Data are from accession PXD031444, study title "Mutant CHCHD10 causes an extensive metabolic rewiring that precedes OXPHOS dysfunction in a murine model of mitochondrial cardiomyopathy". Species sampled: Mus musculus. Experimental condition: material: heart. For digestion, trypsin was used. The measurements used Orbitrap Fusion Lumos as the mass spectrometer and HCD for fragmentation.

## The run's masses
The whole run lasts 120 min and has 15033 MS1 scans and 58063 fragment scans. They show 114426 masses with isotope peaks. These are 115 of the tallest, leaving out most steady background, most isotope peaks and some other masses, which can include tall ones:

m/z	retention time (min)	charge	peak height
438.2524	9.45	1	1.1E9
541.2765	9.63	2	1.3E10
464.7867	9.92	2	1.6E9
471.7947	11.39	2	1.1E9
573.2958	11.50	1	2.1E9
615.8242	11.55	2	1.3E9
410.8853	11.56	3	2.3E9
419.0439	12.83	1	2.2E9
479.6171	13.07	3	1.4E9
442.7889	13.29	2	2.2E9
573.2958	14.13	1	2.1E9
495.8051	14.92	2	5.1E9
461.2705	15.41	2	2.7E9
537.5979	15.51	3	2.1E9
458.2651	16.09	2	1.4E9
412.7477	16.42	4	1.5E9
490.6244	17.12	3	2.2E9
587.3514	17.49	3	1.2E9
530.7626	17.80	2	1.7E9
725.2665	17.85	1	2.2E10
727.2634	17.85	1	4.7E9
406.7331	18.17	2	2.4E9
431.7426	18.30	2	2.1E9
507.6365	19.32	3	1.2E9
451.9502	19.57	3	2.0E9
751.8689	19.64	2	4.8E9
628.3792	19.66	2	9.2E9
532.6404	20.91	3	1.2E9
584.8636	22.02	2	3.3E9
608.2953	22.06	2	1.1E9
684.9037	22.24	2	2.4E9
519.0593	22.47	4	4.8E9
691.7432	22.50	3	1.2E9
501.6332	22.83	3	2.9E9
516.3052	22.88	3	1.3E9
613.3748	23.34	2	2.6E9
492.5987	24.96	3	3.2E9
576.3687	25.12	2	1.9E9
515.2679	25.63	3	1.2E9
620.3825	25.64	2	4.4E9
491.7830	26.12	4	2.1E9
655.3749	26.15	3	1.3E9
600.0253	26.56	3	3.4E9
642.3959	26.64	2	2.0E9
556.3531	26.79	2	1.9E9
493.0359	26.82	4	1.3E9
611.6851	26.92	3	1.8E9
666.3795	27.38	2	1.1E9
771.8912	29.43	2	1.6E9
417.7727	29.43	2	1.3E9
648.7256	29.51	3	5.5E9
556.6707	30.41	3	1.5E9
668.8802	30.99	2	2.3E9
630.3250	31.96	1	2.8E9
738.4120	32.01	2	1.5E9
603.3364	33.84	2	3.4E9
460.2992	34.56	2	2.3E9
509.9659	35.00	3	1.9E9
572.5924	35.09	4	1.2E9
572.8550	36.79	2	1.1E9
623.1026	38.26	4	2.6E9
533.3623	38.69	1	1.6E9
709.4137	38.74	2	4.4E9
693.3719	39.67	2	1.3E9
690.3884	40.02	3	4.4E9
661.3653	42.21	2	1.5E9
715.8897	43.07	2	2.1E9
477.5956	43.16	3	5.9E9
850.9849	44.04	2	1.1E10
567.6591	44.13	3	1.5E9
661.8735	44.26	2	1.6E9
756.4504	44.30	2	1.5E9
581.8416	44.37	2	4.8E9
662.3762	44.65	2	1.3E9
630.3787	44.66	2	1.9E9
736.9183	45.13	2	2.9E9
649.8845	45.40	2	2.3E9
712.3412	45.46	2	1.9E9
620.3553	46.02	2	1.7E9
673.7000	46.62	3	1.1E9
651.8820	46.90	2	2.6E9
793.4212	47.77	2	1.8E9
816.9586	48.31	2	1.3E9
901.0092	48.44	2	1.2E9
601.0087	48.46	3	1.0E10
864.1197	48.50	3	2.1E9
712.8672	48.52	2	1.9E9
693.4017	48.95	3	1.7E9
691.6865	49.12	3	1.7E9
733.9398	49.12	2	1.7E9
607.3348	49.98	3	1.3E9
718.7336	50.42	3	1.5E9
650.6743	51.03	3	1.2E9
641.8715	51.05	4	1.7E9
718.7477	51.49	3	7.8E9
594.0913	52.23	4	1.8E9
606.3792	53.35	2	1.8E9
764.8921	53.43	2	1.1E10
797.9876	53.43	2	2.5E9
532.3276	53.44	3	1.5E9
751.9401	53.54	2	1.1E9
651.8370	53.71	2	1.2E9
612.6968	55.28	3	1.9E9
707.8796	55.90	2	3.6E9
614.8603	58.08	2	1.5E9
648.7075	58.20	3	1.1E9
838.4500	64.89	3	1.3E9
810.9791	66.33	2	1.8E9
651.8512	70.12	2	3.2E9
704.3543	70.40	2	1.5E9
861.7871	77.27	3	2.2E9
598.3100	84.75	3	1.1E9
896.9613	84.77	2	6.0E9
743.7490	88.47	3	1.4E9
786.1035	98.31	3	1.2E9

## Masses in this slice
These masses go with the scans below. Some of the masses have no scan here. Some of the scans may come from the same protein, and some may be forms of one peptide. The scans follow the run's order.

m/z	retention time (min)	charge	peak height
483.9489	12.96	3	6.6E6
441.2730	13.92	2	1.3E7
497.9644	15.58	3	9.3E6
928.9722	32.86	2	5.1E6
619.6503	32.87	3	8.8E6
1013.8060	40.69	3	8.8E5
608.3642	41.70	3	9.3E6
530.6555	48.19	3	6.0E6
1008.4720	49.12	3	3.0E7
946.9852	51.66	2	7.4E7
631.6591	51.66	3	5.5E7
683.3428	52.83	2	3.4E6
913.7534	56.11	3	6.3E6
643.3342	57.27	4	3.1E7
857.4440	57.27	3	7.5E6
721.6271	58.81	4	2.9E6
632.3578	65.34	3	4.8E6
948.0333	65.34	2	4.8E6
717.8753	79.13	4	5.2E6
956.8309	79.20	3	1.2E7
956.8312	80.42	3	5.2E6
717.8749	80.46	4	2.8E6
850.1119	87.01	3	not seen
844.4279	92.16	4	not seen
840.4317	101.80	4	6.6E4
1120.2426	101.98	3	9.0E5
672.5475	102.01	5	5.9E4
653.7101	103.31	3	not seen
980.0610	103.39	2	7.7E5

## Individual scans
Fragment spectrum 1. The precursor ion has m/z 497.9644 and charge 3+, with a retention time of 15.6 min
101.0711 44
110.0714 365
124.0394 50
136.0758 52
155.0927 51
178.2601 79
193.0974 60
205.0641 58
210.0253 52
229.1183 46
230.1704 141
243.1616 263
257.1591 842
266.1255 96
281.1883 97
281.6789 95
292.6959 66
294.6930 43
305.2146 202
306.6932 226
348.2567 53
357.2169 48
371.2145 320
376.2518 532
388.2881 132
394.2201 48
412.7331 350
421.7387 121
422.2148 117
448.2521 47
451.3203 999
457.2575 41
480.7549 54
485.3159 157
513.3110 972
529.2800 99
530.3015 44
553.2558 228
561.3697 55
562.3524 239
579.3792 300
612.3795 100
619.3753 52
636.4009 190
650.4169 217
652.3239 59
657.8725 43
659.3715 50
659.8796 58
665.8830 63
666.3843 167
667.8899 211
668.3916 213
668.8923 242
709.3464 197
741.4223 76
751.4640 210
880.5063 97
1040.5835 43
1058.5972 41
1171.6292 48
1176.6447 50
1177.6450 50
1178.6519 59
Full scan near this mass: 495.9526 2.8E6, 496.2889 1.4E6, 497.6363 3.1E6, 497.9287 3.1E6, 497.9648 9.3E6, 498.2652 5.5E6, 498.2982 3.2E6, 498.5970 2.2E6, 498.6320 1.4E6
Plausible peptides:
- [TMTpro]-AHVETAQK[TMTpro]	99%
Protein: Leucine-rich repeat-containing protein 57 (Lrrc57, Q9D1G5)
Interpreted peaks:
- 451.3203: y(1)
- 513.3110: b(2)
- 257.1591: b(2)²⁺
- 376.2518: b(1)
- 110.0714: immonium H
- 412.7331: b(5)-H2O²⁺
- 371.2145: b(4)²⁺
- 579.3792: y(2)
- 562.3524: y(2)-NH3
- 306.6932: b(3)²⁺
- 650.4169: y(3)
- 751.4640: y(4)
- 305.2146: whole tag
- 485.3159: a(2)
- 421.7387: b(5)²⁺
- 612.3795: b(3)
- 880.5063: y(5)
- 281.6789: y(2)-NH3²⁺
- 741.4223: b(4)
- 561.3697: y(2)-H2O
- 348.2567: a(1)
- 448.2521: b(6)-H2O²⁺
- 229.1183: VE internal
- 101.0711: immonium Q
- 457.2575: b(6)²⁺

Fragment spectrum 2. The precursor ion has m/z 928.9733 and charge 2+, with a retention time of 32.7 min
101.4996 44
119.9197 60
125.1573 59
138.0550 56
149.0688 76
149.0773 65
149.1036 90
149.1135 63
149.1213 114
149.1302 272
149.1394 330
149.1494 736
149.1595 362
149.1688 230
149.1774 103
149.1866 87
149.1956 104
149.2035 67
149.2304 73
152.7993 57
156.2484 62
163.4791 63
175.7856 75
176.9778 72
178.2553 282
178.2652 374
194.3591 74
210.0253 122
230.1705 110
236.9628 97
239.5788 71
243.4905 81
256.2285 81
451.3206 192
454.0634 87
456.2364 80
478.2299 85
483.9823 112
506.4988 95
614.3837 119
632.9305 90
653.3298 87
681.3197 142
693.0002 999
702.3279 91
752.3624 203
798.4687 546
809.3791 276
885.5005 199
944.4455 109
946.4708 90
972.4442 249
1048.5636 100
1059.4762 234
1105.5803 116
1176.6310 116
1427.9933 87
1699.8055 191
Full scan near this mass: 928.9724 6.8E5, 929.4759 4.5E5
Plausible peptides:
- [TMTpro]-SC[Carbamidomethyl]EAGYSPSYK[TMTpro]	99%
Protein: Cathepsin B (Ctsb, P10605)
Interpreted peaks:
- 798.4687: y(4)
- 809.3791: b(5)
- 972.4442: b(6)
- 1059.4762: b(7)
- 752.3624: b(4)
- 885.5005: y(5)
- 451.3206: y(1)
- 681.3197: b(3)
- 614.3837: y(2)
- 1105.5803: y(7)
- 1176.6310: y(8)
- 944.4455: a(6)
- 1048.5636: y(6)
- 653.3298: y(9)²⁺

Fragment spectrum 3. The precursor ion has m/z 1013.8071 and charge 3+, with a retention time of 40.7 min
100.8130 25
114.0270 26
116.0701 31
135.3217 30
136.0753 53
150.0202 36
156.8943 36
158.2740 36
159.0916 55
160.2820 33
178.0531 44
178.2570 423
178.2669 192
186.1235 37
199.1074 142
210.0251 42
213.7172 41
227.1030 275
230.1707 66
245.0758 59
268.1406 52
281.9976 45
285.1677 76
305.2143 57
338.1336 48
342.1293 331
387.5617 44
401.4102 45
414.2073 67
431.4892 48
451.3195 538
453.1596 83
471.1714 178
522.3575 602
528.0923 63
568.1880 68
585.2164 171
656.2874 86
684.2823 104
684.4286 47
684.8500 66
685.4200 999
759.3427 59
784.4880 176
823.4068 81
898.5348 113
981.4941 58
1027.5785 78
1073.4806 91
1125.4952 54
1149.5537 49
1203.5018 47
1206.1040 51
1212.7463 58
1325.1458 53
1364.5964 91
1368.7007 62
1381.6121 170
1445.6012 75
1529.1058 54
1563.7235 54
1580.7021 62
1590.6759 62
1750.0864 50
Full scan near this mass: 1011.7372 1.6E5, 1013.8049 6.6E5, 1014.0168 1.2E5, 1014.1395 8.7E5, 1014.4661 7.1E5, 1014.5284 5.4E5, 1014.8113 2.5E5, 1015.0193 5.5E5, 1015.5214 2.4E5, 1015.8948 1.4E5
Plausible peptides:
- QREPTM[Oxidation]QWQEDPEPEDENVYAK[TMTpro]	90%
- QREP[Oxidation]TMQWQEDPEPEDENVYAK[TMTpro]	10%
The site of the modification is ambiguous.
Protein: NADH dehydrogenase [ubiquinone] 1 beta subcomplex subunit 11, mitochondrial (Ndufb11, O09111)
Interpreted peaks (top candidate):
- 685.4200: y(3)
- 522.3575: y(2)
- 451.3195: y(1)
- 342.1293: EDP internal
- 227.1030: EP internal
- 471.1714: EDPE internal
- 784.4880: y(4)
- 585.2164: PEDEN internal
- 1381.6121: b(11)-CH4SO
- 199.1074: PT internal
- 898.5348: y(5)
- 684.2823: PEDENV internal
- 1073.4806: b(8)
- 823.4068: b(7)-CH4SO
- 1027.5785: y(6)
- 285.1677: b(2)
- 1445.6012: b(11)
- 414.2073: b(3)
- 684.8500: y(9)²⁺
- 1368.7007: y(9)
- 245.0758: ED internal
- 759.3427: b(6)
- 305.2143: whole tag
- 159.0916: immonium W
- 136.0753: immonium Y
- 268.1406: b(2)-NH3

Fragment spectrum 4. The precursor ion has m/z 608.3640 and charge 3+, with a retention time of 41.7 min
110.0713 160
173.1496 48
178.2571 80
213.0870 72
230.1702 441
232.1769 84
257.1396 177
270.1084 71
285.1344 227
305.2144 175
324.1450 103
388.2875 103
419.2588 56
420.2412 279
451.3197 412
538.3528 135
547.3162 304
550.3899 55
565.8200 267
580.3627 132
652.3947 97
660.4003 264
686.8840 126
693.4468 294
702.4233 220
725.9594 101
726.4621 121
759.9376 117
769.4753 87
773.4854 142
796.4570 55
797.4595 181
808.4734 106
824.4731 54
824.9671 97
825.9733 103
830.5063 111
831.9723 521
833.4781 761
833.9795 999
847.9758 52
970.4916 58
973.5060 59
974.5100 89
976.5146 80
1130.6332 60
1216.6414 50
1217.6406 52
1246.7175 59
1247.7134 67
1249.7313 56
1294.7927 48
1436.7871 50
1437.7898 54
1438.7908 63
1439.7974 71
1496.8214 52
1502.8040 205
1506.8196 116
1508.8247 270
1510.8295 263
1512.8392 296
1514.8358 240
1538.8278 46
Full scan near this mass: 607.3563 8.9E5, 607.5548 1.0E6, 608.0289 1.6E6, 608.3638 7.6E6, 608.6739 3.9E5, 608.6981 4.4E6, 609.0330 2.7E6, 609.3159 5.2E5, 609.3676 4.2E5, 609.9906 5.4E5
Plausible peptides:
- [TMTpro]-DYK[TMTpro]DLEK[TMTpro]	99%
Protein: Mitochondrial transcription rescue factor 1 (Mtres1, Q9CQF4)
Interpreted peaks:
- 451.3197: y(1)
- 693.4468: y(3)
- 420.2412: b(1)
- 565.8200: b(4)²⁺
- 702.4233: y(6)²⁺
- 305.2144: whole tag
- 580.3627: y(2)
- 686.8840: b(6)²⁺
- 808.4734: y(4)
- 1130.6332: b(4)

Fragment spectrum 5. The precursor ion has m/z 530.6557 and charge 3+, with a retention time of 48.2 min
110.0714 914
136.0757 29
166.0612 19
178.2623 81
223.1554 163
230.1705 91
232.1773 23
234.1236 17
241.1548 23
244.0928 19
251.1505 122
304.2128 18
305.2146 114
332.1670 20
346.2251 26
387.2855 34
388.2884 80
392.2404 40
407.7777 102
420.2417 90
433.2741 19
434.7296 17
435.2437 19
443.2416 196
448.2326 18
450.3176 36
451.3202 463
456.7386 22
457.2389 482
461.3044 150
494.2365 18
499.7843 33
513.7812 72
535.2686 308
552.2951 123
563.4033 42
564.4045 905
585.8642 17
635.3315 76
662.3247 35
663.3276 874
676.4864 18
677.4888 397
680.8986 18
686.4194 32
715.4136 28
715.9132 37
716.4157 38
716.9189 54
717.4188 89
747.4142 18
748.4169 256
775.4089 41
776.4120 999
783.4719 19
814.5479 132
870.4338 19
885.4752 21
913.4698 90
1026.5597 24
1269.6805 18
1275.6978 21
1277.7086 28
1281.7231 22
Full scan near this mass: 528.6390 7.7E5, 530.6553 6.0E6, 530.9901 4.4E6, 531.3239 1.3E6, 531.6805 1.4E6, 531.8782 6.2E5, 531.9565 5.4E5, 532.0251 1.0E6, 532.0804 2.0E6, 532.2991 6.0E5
Plausible peptides:
- [TMTpro]-DDQIHILK[TMTpro]	99%
Protein: Polyunsaturated fatty acid 5-lipoxygenase (Alox5, P48999)
Interpreted peaks:
- 776.4120: b(4)
- 110.0714: immonium H
- 564.4045: y(2)
- 663.3276: b(3)
- 457.2389: b(5)²⁺
- 451.3202: y(1)
- 677.4888: y(3)
- 535.2686: b(2)
- 748.4169: a(4)
- 223.1554: IH-CO internal
- 814.5479: y(4)
- 251.1505: IH internal
- 305.2146: whole tag
- 407.7777: y(4)²⁺
- 913.4698: b(5)
- 420.2417: b(1)
- 635.3315: a(3)
- 513.7812: b(6)²⁺
- 1026.5597: b(6)
- 885.4752: a(5)
- 244.0928: DQ internal
- 494.2365: DQIH internal
- 448.2326: b(5)-H2O²⁺
- 585.8642: y(7)²⁺

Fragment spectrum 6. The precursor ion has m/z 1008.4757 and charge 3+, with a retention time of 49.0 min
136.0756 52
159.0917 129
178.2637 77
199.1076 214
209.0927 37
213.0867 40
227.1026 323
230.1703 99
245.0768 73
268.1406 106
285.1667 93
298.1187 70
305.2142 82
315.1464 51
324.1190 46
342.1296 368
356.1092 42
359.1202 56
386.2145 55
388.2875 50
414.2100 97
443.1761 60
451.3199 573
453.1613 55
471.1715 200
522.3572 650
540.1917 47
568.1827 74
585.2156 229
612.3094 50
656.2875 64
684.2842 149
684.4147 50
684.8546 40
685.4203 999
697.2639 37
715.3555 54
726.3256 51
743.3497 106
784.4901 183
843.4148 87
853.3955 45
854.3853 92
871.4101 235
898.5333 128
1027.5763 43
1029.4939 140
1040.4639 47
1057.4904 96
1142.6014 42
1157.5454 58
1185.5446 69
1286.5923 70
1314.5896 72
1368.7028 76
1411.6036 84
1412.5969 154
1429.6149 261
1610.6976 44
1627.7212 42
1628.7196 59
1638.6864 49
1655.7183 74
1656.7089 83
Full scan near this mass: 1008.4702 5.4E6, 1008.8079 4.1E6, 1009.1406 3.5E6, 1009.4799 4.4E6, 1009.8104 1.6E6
Compared with scan 3, this peptide measures about 15.99 Da lighter. Shared peaks include scan 3's y(1), y(2), y(3), y(4), y(5), y(6), y(9) and y(9)²⁺. Shifted by that mass: that scan's b(6) to 743.3497, b(8) to 1057.4904, b(11) to 1429.6149.
Plausible peptides:
- QREPTMQWQEDPEPEDENVYAK[TMTpro]	99%
Protein: NADH dehydrogenase [ubiquinone] 1 beta subcomplex subunit 11, mitochondrial (Ndufb11, O09111)
Interpreted peaks:
- 685.4203: y(3)
- 522.3572: y(2)
- 451.3199: y(1)
- 342.1296: EDP internal
- 227.1026: EP internal
- 1429.6149: b(11)
- 871.4101: b(7)
- 585.2156: PEDEN internal
- 199.1076: PT internal
- 471.1715: EDPE internal
- 784.4901: y(4)
- 1412.5969: b(11)-NH3
- 684.2842: PEDENV internal
- 1029.4939: a(8)
- 159.0917: immonium W
- 898.5333: y(5)
- 268.1406: b(2)-NH3
- 743.3497: b(6)
- 414.2100: b(3)
- 1057.4904: b(8)
- 285.1667: b(2)
- 854.3853: b(7)-NH3
- 843.4148: a(7)
- 1411.6036: b(11)-H2O
- 1656.7089: b(13) M+1
- 305.2142: whole tag
- 1368.7028: y(9)
- 1655.7183: b(13)
- 245.0768: ED internal
- 1314.5896: b(10)
- 1286.5923: a(10)
- 1185.5446: b(9)
- 1628.7196: a(13) M+1
- 1157.5454: a(9)
- 359.1202: DEN internal
- 386.2145: a(3)
- 715.3555: a(6)
- 136.0756: immonium Y
- 726.3256: b(6)-NH3
- 315.1464: QW internal
- 612.3094: b(5)
- 1638.6864: b(13)-NH3
- 1040.4639: b(8)-NH3
- 324.1190: EDP-H2O internal
- 853.3955: b(7)-H2O
- 1027.5763: y(6)
- 1627.7212: a(13)
- 1142.6014: y(7)
- 213.0867: DP internal
- 684.8546: y(9)²⁺
- 697.2639: PEPEDE internal
- 209.0927: EP-H2O internal

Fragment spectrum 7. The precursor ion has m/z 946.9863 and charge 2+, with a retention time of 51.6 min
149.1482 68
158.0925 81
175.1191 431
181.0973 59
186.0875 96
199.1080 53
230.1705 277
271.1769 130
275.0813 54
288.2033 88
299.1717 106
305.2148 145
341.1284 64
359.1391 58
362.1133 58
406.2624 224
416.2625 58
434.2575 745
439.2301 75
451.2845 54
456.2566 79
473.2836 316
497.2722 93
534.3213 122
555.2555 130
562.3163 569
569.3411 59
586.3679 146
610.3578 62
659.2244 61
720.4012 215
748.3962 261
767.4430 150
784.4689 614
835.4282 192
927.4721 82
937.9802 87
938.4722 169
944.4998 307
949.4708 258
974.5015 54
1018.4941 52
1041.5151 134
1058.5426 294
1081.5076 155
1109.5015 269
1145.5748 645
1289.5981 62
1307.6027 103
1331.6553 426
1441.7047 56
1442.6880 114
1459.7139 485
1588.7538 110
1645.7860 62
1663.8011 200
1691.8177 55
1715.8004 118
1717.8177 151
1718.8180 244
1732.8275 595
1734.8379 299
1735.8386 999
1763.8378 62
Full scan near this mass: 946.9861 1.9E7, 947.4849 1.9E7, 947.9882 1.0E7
Plausible peptides:
- [TMTpro]-EQWSNC[Carbamidomethyl]PTIGQIR	99%
Protein: Cathepsin B (Ctsb, P10605)
Interpreted peaks:
- 434.2575: b(1)
- 1145.5748: y(10)
- 784.4689: y(7)
- 562.3163: b(2)
- 1459.7139: y(12)
- 175.1191: y(1)
- 1331.6553: y(11)
- 473.2836: y(4)
- 944.4998: y(8)
- 1058.5426: y(9)
- 1109.5015: b(6)
- 748.3962: b(3)
- 949.4708: b(5)
- 406.2624: a(1)
- 720.4012: a(3)
- 835.4282: b(4)
- 938.4722: parent-NH3²⁺
- 1081.5076: a(6)
- 767.4430: y(7)-NH3
- 586.3679: y(5)
- 305.2148: whole tag
- 1041.5151: y(9)-NH3
- 271.1769: y(2)-NH3
- 534.3213: a(2)
- 1442.6880: y(12)-NH3
- 1588.7538: b(11)-NH3
- 299.1717: IGQ internal
- 1307.6027: b(8)
- 186.0875: GQ internal
- 497.2722: PTIGQ internal
- 288.2033: y(2)
- 937.9802: parent-H2O²⁺
- 927.4721: y(8)-NH3
- 158.0925: y(1)-NH3
- 456.2566: y(4)-NH3
- 341.1284: C[Carbamidomethyl]PT-H2O internal
- 610.3578: PTIGQI internal
- 1289.5981: b(8)-H2O
- 181.0973: PT-H2O internal
- 569.3411: y(5)-NH3
- 416.2625: y(3)
- 359.1391: C[Carbamidomethyl]PT internal
- 362.1133: SNC[Carbamidomethyl] internal
- 1441.7047: y(12)-H2O
- 275.0813: NC[Carbamidomethyl] internal
- 199.1080: PT internal

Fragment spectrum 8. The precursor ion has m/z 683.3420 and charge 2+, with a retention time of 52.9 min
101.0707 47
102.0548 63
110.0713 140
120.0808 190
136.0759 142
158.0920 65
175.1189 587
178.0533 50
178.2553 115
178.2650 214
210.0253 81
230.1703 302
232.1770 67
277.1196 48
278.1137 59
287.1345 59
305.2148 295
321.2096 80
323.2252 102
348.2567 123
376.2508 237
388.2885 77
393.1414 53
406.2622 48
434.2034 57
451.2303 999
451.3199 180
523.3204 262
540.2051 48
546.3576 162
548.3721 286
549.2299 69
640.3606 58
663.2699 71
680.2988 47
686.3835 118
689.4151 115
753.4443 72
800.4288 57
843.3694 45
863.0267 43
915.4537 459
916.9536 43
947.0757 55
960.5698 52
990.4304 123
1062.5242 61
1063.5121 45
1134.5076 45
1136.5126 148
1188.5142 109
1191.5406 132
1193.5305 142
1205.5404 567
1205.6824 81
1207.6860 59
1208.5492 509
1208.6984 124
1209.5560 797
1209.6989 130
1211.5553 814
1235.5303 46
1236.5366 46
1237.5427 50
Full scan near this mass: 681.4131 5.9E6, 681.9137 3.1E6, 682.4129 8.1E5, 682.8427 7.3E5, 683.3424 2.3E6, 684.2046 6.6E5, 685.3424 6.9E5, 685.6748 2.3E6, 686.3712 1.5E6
Plausible peptides:
- [TMTpro]-AFYNDFER	99%
Protein: Polyunsaturated fatty acid 5-lipoxygenase (Alox5, P48999)
Interpreted peaks:
- 451.2303: y(3)
- 175.1189: y(1)
- 915.4537: b(5)
- 305.2148: whole tag
- 523.3204: b(2)
- 376.2508: b(1)
- 120.0808: immonium F
- 136.0759: immonium Y
- 348.2567: a(1)
- 990.4304: y(7)
- 686.3835: b(3)
- 663.2699: y(5)-NH3
- 549.2299: y(4)-NH3
- 158.0920: y(1)-NH3
- 102.0548: immonium E
- 1062.5242: b(6)
- 287.1345: y(2)-NH3
- 434.2034: y(3)-NH3
- 800.4288: b(4)
- 393.1414: YND internal
- 540.2051: FYND internal
- 680.2988: y(5)
- 843.3694: y(6)

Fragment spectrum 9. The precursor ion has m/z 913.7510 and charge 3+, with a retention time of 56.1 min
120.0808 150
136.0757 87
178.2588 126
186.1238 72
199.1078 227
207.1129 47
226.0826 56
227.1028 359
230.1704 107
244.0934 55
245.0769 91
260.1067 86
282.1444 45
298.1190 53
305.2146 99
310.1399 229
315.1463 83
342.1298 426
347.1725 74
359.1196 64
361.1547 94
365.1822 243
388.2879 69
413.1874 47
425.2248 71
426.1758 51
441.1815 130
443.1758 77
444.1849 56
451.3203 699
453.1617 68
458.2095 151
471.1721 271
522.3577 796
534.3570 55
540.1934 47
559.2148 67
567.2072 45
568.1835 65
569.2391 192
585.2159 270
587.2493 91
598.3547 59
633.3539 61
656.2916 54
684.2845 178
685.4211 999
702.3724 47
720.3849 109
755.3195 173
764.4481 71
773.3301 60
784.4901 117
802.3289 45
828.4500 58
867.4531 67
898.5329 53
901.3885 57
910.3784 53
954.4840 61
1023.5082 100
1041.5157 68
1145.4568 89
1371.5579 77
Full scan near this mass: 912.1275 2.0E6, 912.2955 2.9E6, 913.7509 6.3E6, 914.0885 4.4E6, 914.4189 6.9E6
Against scan 6, this peptide measures about 284.17 Da lighter. The peaks in common include that scan's y(1), y(2), y(3), y(4) and y(5). Moved by the same mass: scan 6's b(7) to 587.2493 (b(5) here), b(8) to 773.3301 (b(6) here), b(9) to 901.3885 (b(7) here), b(11) to 1145.4568 (b(9) here), b(13) to 1371.5579 (b(11) here).
Plausible peptides:
- EPTMQWQEDPEPEDENVYAK[TMTpro]	99%
Protein: NADH dehydrogenase [ubiquinone] 1 beta subcomplex subunit 11, mitochondrial (Ndufb11, O09111)
Interpreted peaks:
- 685.4211: y(3)
- 522.3577: y(2)
- 451.3203: y(1)
- 342.1298: EDP internal
- 227.1028: b(2)
- 471.1721: EDPE internal
- 585.2159: PEDEN internal
- 310.1399: b(3)-H2O
- 199.1078: a(2)
- 569.2391: b(5)-H2O
- 684.2845: PEDENV internal
- 755.3195: b(6)-H2O
- 458.2095: PTMQ internal
- 441.1815: b(4)-H2O
- 784.4901: y(4)
- 305.2146: whole tag
- 361.1547: TMQ internal
- 245.0769: ED internal
- 587.2493: b(5)
- 1145.4568: b(9)
- 136.0757: immonium Y
- 260.1067: MQ internal
- 315.1463: QW internal
- 1371.5579: b(11)
- 559.2148: WQED internal
- 359.1196: DEN internal
- 773.3301: b(6)
- 901.3885: b(7)
- 444.1849: WQE internal
- 226.0826: EN-H2O internal
- 244.0934: EN internal
- 898.5329: y(5)
- 426.1758: WQE-H2O internal

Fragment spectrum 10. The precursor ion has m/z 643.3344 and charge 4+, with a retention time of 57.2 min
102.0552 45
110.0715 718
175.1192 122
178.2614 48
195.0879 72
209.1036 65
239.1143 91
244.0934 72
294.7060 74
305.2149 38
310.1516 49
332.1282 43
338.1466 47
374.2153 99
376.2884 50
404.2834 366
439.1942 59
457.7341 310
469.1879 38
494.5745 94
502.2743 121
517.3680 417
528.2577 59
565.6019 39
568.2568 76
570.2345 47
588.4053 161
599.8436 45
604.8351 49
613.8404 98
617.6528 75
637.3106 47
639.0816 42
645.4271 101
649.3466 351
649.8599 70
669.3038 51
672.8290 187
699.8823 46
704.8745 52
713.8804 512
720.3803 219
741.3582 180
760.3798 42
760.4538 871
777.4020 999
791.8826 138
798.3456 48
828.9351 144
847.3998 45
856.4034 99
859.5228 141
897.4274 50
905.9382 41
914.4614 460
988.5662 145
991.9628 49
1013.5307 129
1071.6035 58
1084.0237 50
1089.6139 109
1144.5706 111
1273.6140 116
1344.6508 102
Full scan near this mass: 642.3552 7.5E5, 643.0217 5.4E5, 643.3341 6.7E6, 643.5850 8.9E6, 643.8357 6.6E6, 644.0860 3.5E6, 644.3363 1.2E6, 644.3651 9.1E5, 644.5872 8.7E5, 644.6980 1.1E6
Plausible peptides:
- [TMTpro]-VLAGDVETHAEMVHGAFQAQR	99%
Protein: Adenylyl cyclase-associated protein 2 (Cap2, Q9CYT6)
Interpreted peaks:
- 777.4020: y(7)
- 760.4538: b(5)
- 110.0715: immonium H
- 713.8804: b(11)²⁺
- 914.4614: y(8)
- 517.3680: b(2)
- 404.2834: b(1)
- 649.3466: y(5)
- 457.7341: y(8)²⁺
- 720.3803: y(6)
- 672.8290: y(12)²⁺
- 741.3582: y(13)²⁺
- 588.4053: b(3)
- 988.5662: b(7)
- 828.9351: b(13)²⁺
- 859.5228: b(6)
- 791.8826: y(14)²⁺
- 1013.5307: y(9)
- 175.1192: y(1)
- 502.2743: y(4)
- 1273.6140: y(11)
- 1144.5706: y(10)
- 1089.6139: b(8)
- 1344.6508: y(12)
- 645.4271: b(4)
- 856.4034: y(15)²⁺
- 374.2153: y(3)
- 613.8404: b(9)²⁺
- 494.5745: y(13)³⁺
- 239.1143: TH internal
- 617.6528: b(15)³⁺
- 244.0934: AGD internal
- 195.0879: HG internal
- 209.1036: HA internal
- 439.1942: ETHA internal
- 528.2577: y(14)³⁺
- 1071.6035: b(8)-H2O
- 704.8745: b(11)-H2O²⁺
- 376.2884: a(1)
- 897.4274: y(8)-NH3
- 1084.0237: y(20)²⁺
- 604.8351: b(9)-H2O²⁺
- 991.9628: y(18)²⁺
- 310.1516: THA internal
- 338.1466: HAE internal
- 637.3106: y(11)²⁺
- 847.3998: y(15)-H2O²⁺
- 102.0552: immonium E
- 332.1282: AEM internal
- 760.3798: y(7)-NH3
- 639.0816: parent-NH3⁴⁺
- 905.9382: y(16)²⁺
- 469.1879: HAEM internal
- 305.2149: whole tag

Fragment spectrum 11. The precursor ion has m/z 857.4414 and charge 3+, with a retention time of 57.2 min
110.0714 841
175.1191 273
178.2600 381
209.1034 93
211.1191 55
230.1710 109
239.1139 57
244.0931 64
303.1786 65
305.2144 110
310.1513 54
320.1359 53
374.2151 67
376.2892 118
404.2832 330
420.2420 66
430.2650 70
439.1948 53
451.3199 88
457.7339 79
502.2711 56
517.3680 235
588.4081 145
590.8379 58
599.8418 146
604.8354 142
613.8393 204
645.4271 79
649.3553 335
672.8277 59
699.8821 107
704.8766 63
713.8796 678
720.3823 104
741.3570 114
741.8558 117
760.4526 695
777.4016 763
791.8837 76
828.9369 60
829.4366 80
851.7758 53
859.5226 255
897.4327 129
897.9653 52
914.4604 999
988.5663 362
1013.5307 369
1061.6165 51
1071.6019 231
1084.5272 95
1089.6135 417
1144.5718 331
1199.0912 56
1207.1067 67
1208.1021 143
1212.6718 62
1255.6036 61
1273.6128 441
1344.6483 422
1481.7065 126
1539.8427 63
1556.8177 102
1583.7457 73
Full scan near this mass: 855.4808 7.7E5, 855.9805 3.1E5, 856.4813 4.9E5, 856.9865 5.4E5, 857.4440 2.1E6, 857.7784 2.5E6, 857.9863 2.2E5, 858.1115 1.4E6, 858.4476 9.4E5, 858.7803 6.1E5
The same neutral mass as scan 10, in a different charge state and at about the same time. Shared peaks include that scan's y(8)²⁺, y(9), y(10), y(11), y(12), y(12)²⁺, y(13)²⁺ and y(14)²⁺.
Plausible peptides:
- [TMTpro]-VLAGDVETHAEMVHGAFQAQR	99%
Protein: Adenylyl cyclase-associated protein 2 (Cap2, Q9CYT6)
Interpreted peaks:
- 914.4604: y(8)
- 110.0714: immonium H
- 777.4016: y(7)
- 760.4526: b(5)
- 713.8796: b(11)²⁺
- 1273.6128: y(11)
- 1344.6483: y(12)
- 1089.6135: b(8)
- 1013.5307: y(9)
- 988.5663: b(7)
- 649.3553: b(10)²⁺
- 1144.5718: y(10)
- 404.2832: b(1)
- 175.1191: y(1)
- 859.5226: b(6)
- 517.3680: b(2)
- 1071.6019: b(8)-H2O
- 613.8393: b(9)²⁺
- 588.4081: b(3)
- 604.8354: b(9)-H2O²⁺
- 897.4327: y(8)-NH3
- 1481.7065: y(13)
- 376.2892: a(1)
- 741.8558: y(13)²⁺ M+1
- 741.3570: y(13)²⁺
- 305.2144: whole tag
- 720.3823: y(6)
- 209.1034: HA internal
- 829.4366: b(13)²⁺ M+1
- 645.4271: b(4)
- 457.7339: y(8)²⁺
- 791.8837: y(14)²⁺
- 374.2151: y(3)
- 303.1786: y(2)
- 244.0931: AGD internal
- 704.8766: b(11)-H2O²⁺
- 1255.6036: y(11)-H2O
- 828.9369: b(13)²⁺
- 672.8277: y(12)²⁺
- 239.1139: TH internal
- 502.2711: y(4)
- 211.1191: TH-CO internal
- 310.1513: THA internal
- 439.1948: ETHA internal
- 851.7758: parent-NH3³⁺
- 1061.6165: a(8)

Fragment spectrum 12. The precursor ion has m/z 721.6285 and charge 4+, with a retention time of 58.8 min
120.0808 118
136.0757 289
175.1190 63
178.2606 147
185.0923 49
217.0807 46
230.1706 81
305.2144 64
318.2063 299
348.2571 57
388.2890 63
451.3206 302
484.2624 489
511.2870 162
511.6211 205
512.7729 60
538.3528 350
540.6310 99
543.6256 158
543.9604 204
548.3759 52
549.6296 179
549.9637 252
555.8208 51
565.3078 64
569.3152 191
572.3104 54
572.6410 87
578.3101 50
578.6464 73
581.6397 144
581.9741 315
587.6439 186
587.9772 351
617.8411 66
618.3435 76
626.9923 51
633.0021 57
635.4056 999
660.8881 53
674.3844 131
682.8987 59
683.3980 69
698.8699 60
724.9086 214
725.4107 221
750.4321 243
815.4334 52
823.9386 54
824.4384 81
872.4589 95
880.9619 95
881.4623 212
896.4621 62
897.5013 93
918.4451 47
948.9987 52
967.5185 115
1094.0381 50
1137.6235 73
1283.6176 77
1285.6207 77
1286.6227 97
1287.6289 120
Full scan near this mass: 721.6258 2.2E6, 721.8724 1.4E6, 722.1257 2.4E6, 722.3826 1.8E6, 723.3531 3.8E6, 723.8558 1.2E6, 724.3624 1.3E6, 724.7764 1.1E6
Plausible peptides:
- [TMTpro]-YREVNGLPIM[Oxidation]ESNYFDPSK[TMTpro]	90%
Protein: NADH dehydrogenase [ubiquinone] 1 beta subcomplex subunit 11, mitochondrial (Ndufb11, O09111)
Interpreted peaks:
- 635.4056: y(3)
- 538.3528: y(2)
- 451.3206: y(1)
- 318.2063: y(3)²⁺
- 136.0757: immonium Y
- 750.4321: y(4)
- 120.0808: immonium F
- 897.5013: y(5)
- 305.2144: whole tag

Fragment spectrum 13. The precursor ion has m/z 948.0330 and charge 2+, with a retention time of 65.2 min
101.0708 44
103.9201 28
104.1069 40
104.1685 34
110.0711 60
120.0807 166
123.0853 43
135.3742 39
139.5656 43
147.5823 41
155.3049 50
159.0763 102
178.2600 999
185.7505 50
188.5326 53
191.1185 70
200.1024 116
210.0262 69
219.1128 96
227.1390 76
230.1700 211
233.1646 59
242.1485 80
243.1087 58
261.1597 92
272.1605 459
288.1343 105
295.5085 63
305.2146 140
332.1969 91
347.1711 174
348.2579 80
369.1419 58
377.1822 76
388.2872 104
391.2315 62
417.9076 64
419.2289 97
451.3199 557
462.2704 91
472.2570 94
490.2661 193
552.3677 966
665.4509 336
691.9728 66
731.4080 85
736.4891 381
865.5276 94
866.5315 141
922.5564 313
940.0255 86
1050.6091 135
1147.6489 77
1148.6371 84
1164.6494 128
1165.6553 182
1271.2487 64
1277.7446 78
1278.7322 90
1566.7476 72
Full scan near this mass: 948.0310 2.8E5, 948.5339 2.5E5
Plausible peptides:
- SALFAQLNQGEAITK[TMTpro]	99%
Protein: Adenylyl cyclase-associated protein 2 (Cap2, Q9CYT6)
Interpreted peaks:
- 552.3677: y(2)
- 451.3199: y(1)
- 272.1605: b(3)
- 736.4891: y(4)
- 665.4509: y(3)
- 922.5564: y(6)
- 490.2661: b(5)
- 1165.6553: y(8) M+1
- 347.1711: FAQ internal
- 120.0807: immonium F
- 305.2146: whole tag
- 1050.6091: y(7)
- 1164.6494: y(8)
- 200.1024: AQ internal
- 159.0763: b(2)
- 419.2289: b(4)
- 219.1128: FA internal
- 472.2570: b(5)-H2O
- 865.5276: y(5)
- 261.1597: LF internal
- 462.2704: a(5)
- 332.1969: ALF internal
- 731.4080: b(7)
- 242.1485: QL internal
- 1277.7446: y(9)
- 191.1185: FA-CO internal
- 391.2315: a(4)
- 233.1646: LF-CO internal
- 243.1087: NQ internal
- 101.0708: immonium Q

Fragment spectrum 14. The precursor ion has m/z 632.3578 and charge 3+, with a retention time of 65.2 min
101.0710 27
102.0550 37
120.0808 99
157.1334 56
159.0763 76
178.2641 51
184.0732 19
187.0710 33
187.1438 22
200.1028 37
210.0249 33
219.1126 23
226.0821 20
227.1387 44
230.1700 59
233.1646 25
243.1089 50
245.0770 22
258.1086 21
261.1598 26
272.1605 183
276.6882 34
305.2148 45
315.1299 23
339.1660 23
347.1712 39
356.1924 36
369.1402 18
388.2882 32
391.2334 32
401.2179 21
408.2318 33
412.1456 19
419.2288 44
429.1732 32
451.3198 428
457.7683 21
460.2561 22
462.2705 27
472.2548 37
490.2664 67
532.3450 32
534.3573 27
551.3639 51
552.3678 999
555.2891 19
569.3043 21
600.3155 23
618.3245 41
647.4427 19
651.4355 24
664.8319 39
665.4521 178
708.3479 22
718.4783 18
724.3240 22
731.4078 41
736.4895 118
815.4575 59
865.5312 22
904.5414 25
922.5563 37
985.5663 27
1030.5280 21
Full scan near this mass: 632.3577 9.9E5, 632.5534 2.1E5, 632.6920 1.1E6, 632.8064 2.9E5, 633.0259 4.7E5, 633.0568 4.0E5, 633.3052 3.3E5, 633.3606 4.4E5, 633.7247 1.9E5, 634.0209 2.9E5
Same neutral mass as scan 13, at another charge and at about the same time. Shared peaks include that scan's b(5), b(7), y(1), y(2), y(3), y(4), y(5) and y(6).
Plausible peptides:
- SALFAQLNQGEAITK[TMTpro]	99%
Protein: Adenylyl cyclase-associated protein 2 (Cap2, Q9CYT6)
Interpreted peaks:
- 552.3678: y(2)
- 451.3198: y(1)
- 272.1605: b(3)
- 665.4521: y(3)
- 736.4895: y(4)
- 120.0808: immonium F
- 159.0763: b(2)
- 490.2664: b(5)
- 243.1089: NQ internal
- 305.2148: whole tag
- 419.2288: b(4)
- 618.3245: b(6)
- 731.4078: b(7)
- 347.1712: FAQ internal
- 922.5563: y(6)
- 102.0550: immonium E
- 472.2548: b(5)-H2O
- 200.1028: AQ internal
- 356.1924: QLN internal
- 276.6882: y(2)²⁺
- 187.0710: GE internal
- 429.1732: NQGE internal
- 391.2334: a(4)
- 101.0710: immonium Q
- 462.2705: a(5)
- 534.3573: y(2)-H2O
- 261.1598: LF internal
- 233.1646: LF-CO internal
- 904.5414: y(6)-H2O
- 315.1299: QGE internal
- 219.1126: FA internal
- 600.3155: b(6)-H2O
- 460.2561: LFAQ internal
- 865.5312: y(5)
- 1030.5280: b(10)
- 258.1086: GEA internal
- 401.2179: b(4)-H2O
- 647.4427: y(3)-H2O
- 718.4783: y(4)-H2O

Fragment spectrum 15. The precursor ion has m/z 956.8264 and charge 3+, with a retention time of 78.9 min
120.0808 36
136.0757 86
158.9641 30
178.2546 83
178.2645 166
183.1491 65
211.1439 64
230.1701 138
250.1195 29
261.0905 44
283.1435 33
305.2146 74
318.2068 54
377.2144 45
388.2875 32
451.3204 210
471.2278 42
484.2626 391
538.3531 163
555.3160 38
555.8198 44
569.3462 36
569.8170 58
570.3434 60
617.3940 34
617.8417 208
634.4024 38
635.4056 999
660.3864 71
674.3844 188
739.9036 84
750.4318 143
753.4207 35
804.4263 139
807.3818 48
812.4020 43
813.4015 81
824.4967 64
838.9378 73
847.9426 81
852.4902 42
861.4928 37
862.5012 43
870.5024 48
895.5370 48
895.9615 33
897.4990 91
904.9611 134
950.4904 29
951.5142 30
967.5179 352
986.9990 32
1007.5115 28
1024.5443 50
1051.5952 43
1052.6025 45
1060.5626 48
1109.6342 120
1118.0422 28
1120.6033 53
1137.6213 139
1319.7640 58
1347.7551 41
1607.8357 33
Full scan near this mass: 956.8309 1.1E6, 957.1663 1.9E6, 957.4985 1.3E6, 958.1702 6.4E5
Relative to scan 12, the neutral mass is about 15.03 Da lighter. Shared peaks include that scan's y(1), y(2), y(3), y(3)²⁺, y(4) and y(5).
Plausible peptides:
- [TMTpro]-YREVN[Deamidated]GLPIMESNYFDPSK[TMTpro]	99%
Protein: NADH dehydrogenase [ubiquinone] 1 beta subcomplex subunit 11, mitochondrial (Ndufb11, O09111)
Interpreted peaks:
- 635.4056: y(3)
- 484.2626: b(5)²⁺
- 967.5179: b(5)
- 451.3204: y(1)
- 617.8417: b(8)²⁺
- 674.3844: b(9)²⁺
- 538.3531: y(2)
- 750.4318: y(4)
- 1137.6213: b(7)
- 804.4263: b(11)²⁺
- 904.9611: b(13)²⁺
- 1109.6342: a(7)
- 897.4990: y(5)
- 136.0757: immonium Y
- 739.9036: b(10)²⁺
- 847.9426: b(12)²⁺
- 305.2146: whole tag
- 838.9378: b(12)-H2O²⁺
- 183.1491: LP-CO internal
- 824.4967: a(4)
- 211.1439: LP internal
- 1319.7640: a(9)
- 318.2068: y(3)²⁺
- 1120.6033: b(7)-NH3
- 1024.5443: b(6)
- 1060.5626: y(6)
- 377.2144: b(3)²⁺
- 261.0905: ME internal
- 852.4902: b(4)
- 471.2278: PIME internal
- 1347.7551: b(9)
- 120.0808: immonium F
- 753.4207: b(3)
- 617.3940: y(3)-H2O
- 895.9615: b(13)-H2O²⁺
- 1607.8357: b(11)
- 950.4904: b(5)-NH3
- 1007.5115: b(6)-NH3

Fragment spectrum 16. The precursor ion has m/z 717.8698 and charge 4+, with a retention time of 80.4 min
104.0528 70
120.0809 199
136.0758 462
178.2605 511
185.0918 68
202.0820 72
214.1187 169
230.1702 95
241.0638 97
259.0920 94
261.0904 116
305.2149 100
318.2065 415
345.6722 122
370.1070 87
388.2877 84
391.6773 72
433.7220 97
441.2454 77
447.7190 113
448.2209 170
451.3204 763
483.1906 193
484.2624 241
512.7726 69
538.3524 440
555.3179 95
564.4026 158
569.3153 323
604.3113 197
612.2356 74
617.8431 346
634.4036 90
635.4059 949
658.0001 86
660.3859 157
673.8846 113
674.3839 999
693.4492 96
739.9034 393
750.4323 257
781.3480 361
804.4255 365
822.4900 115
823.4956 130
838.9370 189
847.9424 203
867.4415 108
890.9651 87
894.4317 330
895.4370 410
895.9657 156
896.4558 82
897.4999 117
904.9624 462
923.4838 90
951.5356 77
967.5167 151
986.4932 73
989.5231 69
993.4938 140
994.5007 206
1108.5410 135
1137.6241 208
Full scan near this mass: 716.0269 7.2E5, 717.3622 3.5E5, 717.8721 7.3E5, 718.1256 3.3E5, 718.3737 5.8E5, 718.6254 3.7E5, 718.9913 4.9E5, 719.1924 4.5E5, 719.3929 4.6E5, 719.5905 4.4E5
Same neutral mass as scan 15, at another charge. The peaks in common include that scan's b(12)²⁺, b(13)²⁺, y(1), y(2), y(3), y(3)²⁺, y(4) and y(5).
Plausible peptides:
- [TMTpro]-YREVN[Deamidated]GLPIMESNYFDPSK[TMTpro]	85%
Protein: NADH dehydrogenase [ubiquinone] 1 beta subcomplex subunit 11, mitochondrial (Ndufb11, O09111)
Interpreted peaks:
- 674.3839: b(9)²⁺
- 635.4059: y(3)
- 451.3204: y(1)
- 136.0758: immonium Y
- 904.9624: b(13)²⁺
- 538.3524: y(2)
- 318.2065: y(3)²⁺
- 739.9034: b(10)²⁺
- 804.4255: b(11)²⁺
- 617.8431: b(8)²⁺
- 569.3153: b(7)²⁺
- 750.4323: y(4)
- 484.2624: b(5)²⁺
- 1137.6241: b(7)
- 847.9424: b(12)²⁺
- 120.0809: immonium F
- 838.9370: b(12)-H2O²⁺
- 895.9657: b(13)-H2O²⁺
- 967.5167: b(5)
- 1108.5410: b(16)-H2O²⁺
- 897.4999: y(5)
- 261.0904: ME internal
- 305.2149: whole tag
- 896.4558: b(13)-NH3²⁺
- 986.4932: b(14)²⁺
- 202.0820: SN internal
- 104.0528: immonium M
- 512.7726: b(6)²⁺
- 185.0918: PS internal

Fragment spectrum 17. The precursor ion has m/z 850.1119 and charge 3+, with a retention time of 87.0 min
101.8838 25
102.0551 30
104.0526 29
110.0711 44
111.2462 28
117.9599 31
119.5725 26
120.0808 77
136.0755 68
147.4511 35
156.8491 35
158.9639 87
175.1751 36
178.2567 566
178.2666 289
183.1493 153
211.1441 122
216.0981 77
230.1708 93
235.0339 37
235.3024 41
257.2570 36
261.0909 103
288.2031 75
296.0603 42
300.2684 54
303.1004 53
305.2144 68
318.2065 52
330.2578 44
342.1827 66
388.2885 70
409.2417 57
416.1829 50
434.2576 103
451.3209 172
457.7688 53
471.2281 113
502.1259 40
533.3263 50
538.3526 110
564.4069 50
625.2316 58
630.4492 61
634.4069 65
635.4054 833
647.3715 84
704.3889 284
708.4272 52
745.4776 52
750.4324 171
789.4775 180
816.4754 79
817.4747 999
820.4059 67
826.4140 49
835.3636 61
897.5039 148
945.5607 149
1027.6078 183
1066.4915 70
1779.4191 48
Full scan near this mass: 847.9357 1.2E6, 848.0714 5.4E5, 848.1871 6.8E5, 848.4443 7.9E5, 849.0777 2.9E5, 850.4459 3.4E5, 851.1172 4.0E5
Against scan 16, this peptide measures about 320.14 Da lighter. The peaks in common include that scan's y(1), y(2), y(3), y(3)²⁺, y(4) and y(5). Moved by the same mass: scan 16's b(5) to 647.3715 (b(3) here), b(7) to 817.4747 (b(5) here).
Plausible peptides:
- [TMTpro]-EVNGLPIMESNYFDPSK[TMTpro]	99%
Protein: NADH dehydrogenase [ubiquinone] 1 beta subcomplex subunit 11, mitochondrial (Ndufb11, O09111)
Interpreted peaks:
- 817.4747: b(5)
- 635.4054: y(3)
- 704.3889: b(4)
- 1027.6078: b(7)
- 789.4775: a(5)
- 451.3209: y(1)
- 750.4324: y(4)
- 183.1493: LP-CO internal
- 897.5039: y(5)
- 211.1441: LP internal
- 471.2281: PIME internal
- 538.3526: y(2)
- 434.2576: b(1)
- 261.0909: ME internal
- 647.3715: b(3)
- 120.0808: immonium F
- 136.0755: immonium Y
- 305.2144: whole tag
- 342.1827: PIM internal
- 318.2065: y(3)²⁺
- 533.3263: b(2)
- 102.0551: immonium E
- 104.0526: immonium M

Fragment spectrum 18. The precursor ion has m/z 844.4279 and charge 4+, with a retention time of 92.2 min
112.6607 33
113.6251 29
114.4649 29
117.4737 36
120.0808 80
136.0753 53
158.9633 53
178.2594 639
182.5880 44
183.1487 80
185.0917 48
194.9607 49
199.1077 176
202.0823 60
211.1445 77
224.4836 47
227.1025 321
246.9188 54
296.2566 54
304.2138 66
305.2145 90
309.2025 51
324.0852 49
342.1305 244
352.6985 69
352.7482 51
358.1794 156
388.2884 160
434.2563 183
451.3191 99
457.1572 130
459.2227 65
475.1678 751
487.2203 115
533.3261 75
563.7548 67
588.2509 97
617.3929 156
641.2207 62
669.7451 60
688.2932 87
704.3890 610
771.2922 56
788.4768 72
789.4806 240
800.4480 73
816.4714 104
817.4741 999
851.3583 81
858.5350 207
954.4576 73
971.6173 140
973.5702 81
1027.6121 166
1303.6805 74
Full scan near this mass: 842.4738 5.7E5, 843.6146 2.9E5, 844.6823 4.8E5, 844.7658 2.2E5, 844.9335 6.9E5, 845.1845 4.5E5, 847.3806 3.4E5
Relative to scan 17, this peptide measures about 826.37 Da heavier. Shared peaks include scan 17's b(1), b(2), b(4), b(5) and b(7).
Plausible peptides:
- [TMTpro]-EVNGLPIM[Oxidation]ESNYFDPSK[TMTpro]IQLPEDD	90%
Protein: NADH dehydrogenase [ubiquinone] 1 beta subcomplex subunit 11, mitochondrial (Ndufb11, O09111)
Interpreted peaks:
- 817.4741: b(5)
- 475.1678: y(4)
- 704.3890: b(4)
- 227.1025: PE internal
- 342.1305: PED internal
- 789.4806: a(5)
- 858.5350: PSK[TMTpro]IQ internal
- 434.2563: b(1)
- 199.1077: PE-CO internal
- 1027.6121: b(7)
- 358.1794: PIM[Oxidation] internal
- 617.3929: PSK[TMTpro] internal
- 971.6173: PSK[TMTpro]IQL internal
- 457.1572: y(4)-H2O
- 487.2203: PIM[Oxidation]E internal
- 588.2509: y(5)
- 305.2145: whole tag
- 688.2932: PIM[Oxidation]ESN internal
- 120.0808: immonium F
- 183.1487: LP-CO internal
- 211.1445: LP internal
- 533.3261: b(2)
- 1303.6805: b(9)
- 800.4480: b(5)-NH3
- 202.0823: SN internal
- 136.0753: immonium Y
- 185.0917: PS internal

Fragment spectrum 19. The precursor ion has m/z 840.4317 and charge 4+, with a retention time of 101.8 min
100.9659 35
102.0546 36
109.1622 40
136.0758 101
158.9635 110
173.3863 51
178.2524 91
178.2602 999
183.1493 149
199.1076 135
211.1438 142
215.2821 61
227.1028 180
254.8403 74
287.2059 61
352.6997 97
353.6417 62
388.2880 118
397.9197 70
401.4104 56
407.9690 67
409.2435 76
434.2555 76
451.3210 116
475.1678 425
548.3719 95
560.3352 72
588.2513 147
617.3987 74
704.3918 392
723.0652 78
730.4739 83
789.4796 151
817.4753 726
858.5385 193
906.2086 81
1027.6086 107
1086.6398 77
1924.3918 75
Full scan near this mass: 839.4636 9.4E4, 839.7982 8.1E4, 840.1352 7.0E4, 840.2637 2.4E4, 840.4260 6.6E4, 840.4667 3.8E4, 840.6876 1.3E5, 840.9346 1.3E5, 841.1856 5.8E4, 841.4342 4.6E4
Relative to scan 18, this peptide measures about 15.98 Da lighter. The peaks in common include that scan's b(1), b(4), b(5), b(7), y(4) and y(5).
Plausible peptides:
- [TMTpro]-EVNGLPIMESNYFDPSK[TMTpro]IQLPEDD	90%
Protein: NADH dehydrogenase [ubiquinone] 1 beta subcomplex subunit 11, mitochondrial (Ndufb11, O09111)
Interpreted peaks:
- 817.4753: b(5)
- 475.1678: y(4)
- 704.3918: b(4)
- 858.5385: PSK[TMTpro]IQ internal
- 789.4796: a(5)
- 588.2513: y(5)
- 1027.6086: b(7)
- 136.0758: immonium Y
- 730.4739: PSK[TMTpro]I internal
- 434.2555: b(1)
- 617.3987: PSK[TMTpro] internal
- 102.0546: immonium E

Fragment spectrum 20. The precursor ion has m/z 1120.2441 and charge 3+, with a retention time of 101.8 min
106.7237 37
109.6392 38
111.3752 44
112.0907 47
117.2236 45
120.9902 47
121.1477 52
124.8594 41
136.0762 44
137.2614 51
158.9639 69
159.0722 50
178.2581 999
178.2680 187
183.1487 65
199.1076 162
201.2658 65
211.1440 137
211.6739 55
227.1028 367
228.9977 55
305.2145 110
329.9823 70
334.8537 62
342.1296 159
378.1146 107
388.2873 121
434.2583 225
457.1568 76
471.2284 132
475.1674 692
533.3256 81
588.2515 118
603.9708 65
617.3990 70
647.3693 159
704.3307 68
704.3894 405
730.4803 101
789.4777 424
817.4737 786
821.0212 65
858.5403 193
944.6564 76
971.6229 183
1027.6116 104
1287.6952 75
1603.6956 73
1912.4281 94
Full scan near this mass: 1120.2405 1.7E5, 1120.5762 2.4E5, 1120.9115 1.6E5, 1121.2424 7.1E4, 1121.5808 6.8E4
The same neutral mass as scan 19, in a different charge state and at about the same time. Shared peaks include scan 19's b(1), b(4), b(5), b(7), y(4) and y(5).
Plausible peptides:
- [TMTpro]-EVNGLPIMESNYFDPSK[TMTpro]IQLPEDD	90%
Protein: NADH dehydrogenase [ubiquinone] 1 beta subcomplex subunit 11, mitochondrial (Ndufb11, O09111)
Interpreted peaks:
- 817.4737: b(5)
- 475.1674: y(4)
- 789.4777: a(5)
- 704.3894: b(4)
- 434.2583: b(1)
- 858.5403: PSK[TMTpro]IQ internal
- 971.6229: PSK[TMTpro]IQL internal
- 647.3693: b(3)
- 342.1296: PED internal
- 471.2284: PIME internal
- 588.2515: y(5)
- 305.2145: whole tag
- 378.1146: y(3)
- 1027.6116: b(7)
- 730.4803: PSK[TMTpro]I internal
- 533.3256: b(2)
- 457.1568: y(4)-H2O
- 1287.6952: b(9)
- 617.3990: PSK[TMTpro] internal
- 136.0762: immonium Y

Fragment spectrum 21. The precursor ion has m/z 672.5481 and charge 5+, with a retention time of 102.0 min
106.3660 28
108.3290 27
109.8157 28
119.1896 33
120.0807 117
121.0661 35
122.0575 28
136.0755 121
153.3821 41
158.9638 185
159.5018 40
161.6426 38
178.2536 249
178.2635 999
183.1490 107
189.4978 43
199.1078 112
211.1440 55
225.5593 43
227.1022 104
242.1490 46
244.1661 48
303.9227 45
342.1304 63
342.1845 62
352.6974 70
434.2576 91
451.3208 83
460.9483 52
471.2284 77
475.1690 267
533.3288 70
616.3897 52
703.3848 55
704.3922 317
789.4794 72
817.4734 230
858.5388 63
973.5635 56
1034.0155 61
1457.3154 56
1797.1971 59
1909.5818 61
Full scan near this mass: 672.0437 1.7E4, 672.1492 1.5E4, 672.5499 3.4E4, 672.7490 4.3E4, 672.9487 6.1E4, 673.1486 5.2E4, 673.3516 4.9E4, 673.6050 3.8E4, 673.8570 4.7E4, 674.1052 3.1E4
Same neutral mass as scan 20, at another charge and at about the same time. Shared peaks include that scan's b(1), b(2), b(4), b(5) and y(4).
Plausible peptides:
- [TMTpro]-EVNGLPIMESNYFDPSK[TMTpro]IQLPEDD	60%
Protein: NADH dehydrogenase [ubiquinone] 1 beta subcomplex subunit 11, mitochondrial (Ndufb11, O09111), if the peptide is right
Interpreted peaks:
- 704.3922: b(4)
- 475.1690: y(4)
- 817.4734: b(5)
- 136.0755: immonium Y
- 120.0807: immonium F
- 434.2576: b(1)
- 471.2284: PIME internal
- 789.4794: a(5)
- 533.3288: b(2)
- 858.5388: PSK[TMTpro]IQ internal
- 342.1304: PED internal
- 342.1845: PIM internal

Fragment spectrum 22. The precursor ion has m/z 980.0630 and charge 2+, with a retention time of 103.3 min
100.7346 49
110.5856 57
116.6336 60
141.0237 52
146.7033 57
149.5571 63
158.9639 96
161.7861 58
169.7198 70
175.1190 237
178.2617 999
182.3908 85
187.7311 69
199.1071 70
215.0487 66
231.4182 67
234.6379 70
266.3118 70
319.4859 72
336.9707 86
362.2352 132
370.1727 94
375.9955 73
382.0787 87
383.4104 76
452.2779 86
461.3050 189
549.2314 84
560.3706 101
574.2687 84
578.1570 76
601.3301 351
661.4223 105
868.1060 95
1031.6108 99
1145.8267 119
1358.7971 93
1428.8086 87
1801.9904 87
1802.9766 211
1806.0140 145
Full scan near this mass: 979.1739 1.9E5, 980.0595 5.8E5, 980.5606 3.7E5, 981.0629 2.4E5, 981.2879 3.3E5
Plausible peptides:
- [TMTpro]-GVVTIEQIVDTLPDR	99%
Protein: Polyunsaturated fatty acid 5-lipoxygenase (Alox5, P48999)
Interpreted peaks:
- 601.3301: y(5)
- 175.1190: y(1)
- 461.3050: b(2)
- 362.2352: b(1)
- 661.4223: b(4)
- 560.3706: b(3)
- 1031.6108: b(7)
- 370.1727: y(3)-NH3
- 1358.7971: b(10)

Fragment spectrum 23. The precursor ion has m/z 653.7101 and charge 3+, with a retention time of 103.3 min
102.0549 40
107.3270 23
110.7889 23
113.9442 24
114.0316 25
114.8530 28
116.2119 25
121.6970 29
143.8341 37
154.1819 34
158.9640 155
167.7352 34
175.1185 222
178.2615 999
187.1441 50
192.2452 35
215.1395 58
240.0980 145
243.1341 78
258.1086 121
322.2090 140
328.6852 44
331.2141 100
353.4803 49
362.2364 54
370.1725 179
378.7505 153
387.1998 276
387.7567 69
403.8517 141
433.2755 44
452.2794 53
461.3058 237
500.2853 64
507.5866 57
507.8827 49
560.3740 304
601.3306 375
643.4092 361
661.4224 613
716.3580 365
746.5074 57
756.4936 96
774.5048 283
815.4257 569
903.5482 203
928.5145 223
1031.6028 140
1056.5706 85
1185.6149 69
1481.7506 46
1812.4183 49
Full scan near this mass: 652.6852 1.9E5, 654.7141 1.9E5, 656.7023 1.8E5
Same neutral mass as scan 22, in a different charge state and at about the same time. Shared peaks include that scan's b(1), b(2), b(3), b(4), b(7), y(1) and y(5).
Plausible peptides:
- [TMTpro]-GVVTIEQIVDTLPDR	99%
Protein: Polyunsaturated fatty acid 5-lipoxygenase (Alox5, P48999)
Interpreted peaks:
- 661.4224: b(4)
- 815.4257: y(7)
- 601.3306: y(5)
- 716.3580: y(6)
- 643.4092: b(4)-H2O
- 560.3740: b(3)
- 774.5048: b(5)
- 387.1998: y(3)
- 461.3058: b(2)
- 928.5145: y(8)
- 175.1185: y(1)
- 903.5482: b(6)
- 370.1725: y(3)-NH3
- 240.0980: EQ-H2O internal
- 1031.6028: b(7)
- 258.1086: EQ internal
- 756.4936: b(5)-H2O
- 1056.5706: y(9)
- 243.1341: IE internal
- 1185.6149: y(10)
- 500.2853: y(4)
- 215.1395: TI internal
- 746.5074: a(5)
- 362.2364: b(1)
- 187.1441: TI-CO internal
- 102.0549: immonium E

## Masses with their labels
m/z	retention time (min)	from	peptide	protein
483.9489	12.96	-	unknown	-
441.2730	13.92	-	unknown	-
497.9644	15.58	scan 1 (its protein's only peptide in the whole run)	[TMTpro]-AHVETAQK[TMTpro]	Lrrc57 (rests on one peptide)
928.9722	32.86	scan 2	[TMTpro]-SC[Carbamidomethyl]EAGYSPSYK[TMTpro]	Ctsb
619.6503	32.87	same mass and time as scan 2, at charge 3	[TMTpro]-SC[Carbamidomethyl]EAGYSPSYK[TMTpro]	Ctsb
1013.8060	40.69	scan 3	QREPTM[Oxidation]QWQEDPEPEDENVYAK[TMTpro] (site uncertain)	Ndufb11
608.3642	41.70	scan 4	[TMTpro]-DYK[TMTpro]DLEK[TMTpro]	Mtres1
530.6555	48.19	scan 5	[TMTpro]-DDQIHILK[TMTpro]	Alox5
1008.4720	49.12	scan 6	QREPTMQWQEDPEPEDENVYAK[TMTpro]	Ndufb11
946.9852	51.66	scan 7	[TMTpro]-EQWSNC[Carbamidomethyl]PTIGQIR	Ctsb
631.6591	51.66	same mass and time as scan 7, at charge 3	[TMTpro]-EQWSNC[Carbamidomethyl]PTIGQIR	Ctsb
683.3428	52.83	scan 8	[TMTpro]-AFYNDFER	Alox5
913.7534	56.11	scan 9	EPTMQWQEDPEPEDENVYAK[TMTpro]	Ndufb11
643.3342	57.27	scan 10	[TMTpro]-VLAGDVETHAEMVHGAFQAQR	Cap2
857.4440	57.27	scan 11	[TMTpro]-VLAGDVETHAEMVHGAFQAQR	Cap2
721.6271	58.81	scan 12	[TMTpro]-YREVNGLPIM[Oxidation]ESNYFDPSK[TMTpro]	Ndufb11
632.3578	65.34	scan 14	SALFAQLNQGEAITK[TMTpro]	Cap2
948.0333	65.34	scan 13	SALFAQLNQGEAITK[TMTpro]	Cap2
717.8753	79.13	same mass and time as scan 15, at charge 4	[TMTpro]-YREVN[Deamidated]GLPIMESNYFDPSK[TMTpro]	Ndufb11
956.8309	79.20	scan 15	[TMTpro]-YREVN[Deamidated]GLPIMESNYFDPSK[TMTpro]	Ndufb11
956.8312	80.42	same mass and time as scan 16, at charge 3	[TMTpro]-YREVN[Deamidated]GLPIMESNYFDPSK[TMTpro]	Ndufb11
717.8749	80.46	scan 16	[TMTpro]-YREVN[Deamidated]GLPIMESNYFDPSK[TMTpro]	Ndufb11
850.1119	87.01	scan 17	[TMTpro]-EVNGLPIMESNYFDPSK[TMTpro]	Ndufb11
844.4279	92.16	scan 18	[TMTpro]-EVNGLPIM[Oxidation]ESNYFDPSK[TMTpro]IQLPEDD	Ndufb11
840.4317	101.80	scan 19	[TMTpro]-EVNGLPIMESNYFDPSK[TMTpro]IQLPEDD	Ndufb11
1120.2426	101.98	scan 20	[TMTpro]-EVNGLPIMESNYFDPSK[TMTpro]IQLPEDD	Ndufb11
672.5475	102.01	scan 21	[TMTpro]-EVNGLPIMESNYFDPSK[TMTpro]IQLPEDD (uncertain)	Ndufb11, if the peptide is right
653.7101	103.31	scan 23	[TMTpro]-GVVTIEQIVDTLPDR	Alox5
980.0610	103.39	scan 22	[TMTpro]-GVVTIEQIVDTLPDR	Alox5

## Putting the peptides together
- Scans 2 and 7: 2 peptides of Cathepsin B (Ctsb, P10605). These scans cover residues 88-100 and 210-220 of its 339 residues.
- Scans 3, 6, 9, 12, 15, 16, 17, 18, 19 and 20: 5 peptides of NADH dehydrogenase [ubiquinone] 1 beta subcomplex subunit 11, mitochondrial (Ndufb11, O09111). These scans cover residues 46-67 and 126-151 of its 151 residues. Scan 21 may belong here too.
- Scans 5, 8, 22 and 23: 3 peptides of Polyunsaturated fatty acid 5-lipoxygenase (Alox5, P48999). These scans cover residues 41-48, 122-129 and 581-595 of its 674 residues.
- Scans 10, 11, 13 and 14: 2 peptides of Adenylyl cyclase-associated protein 2 (Cap2, Q9CYT6). These scans cover residues 66-86 and 261-275 of its 476 residues.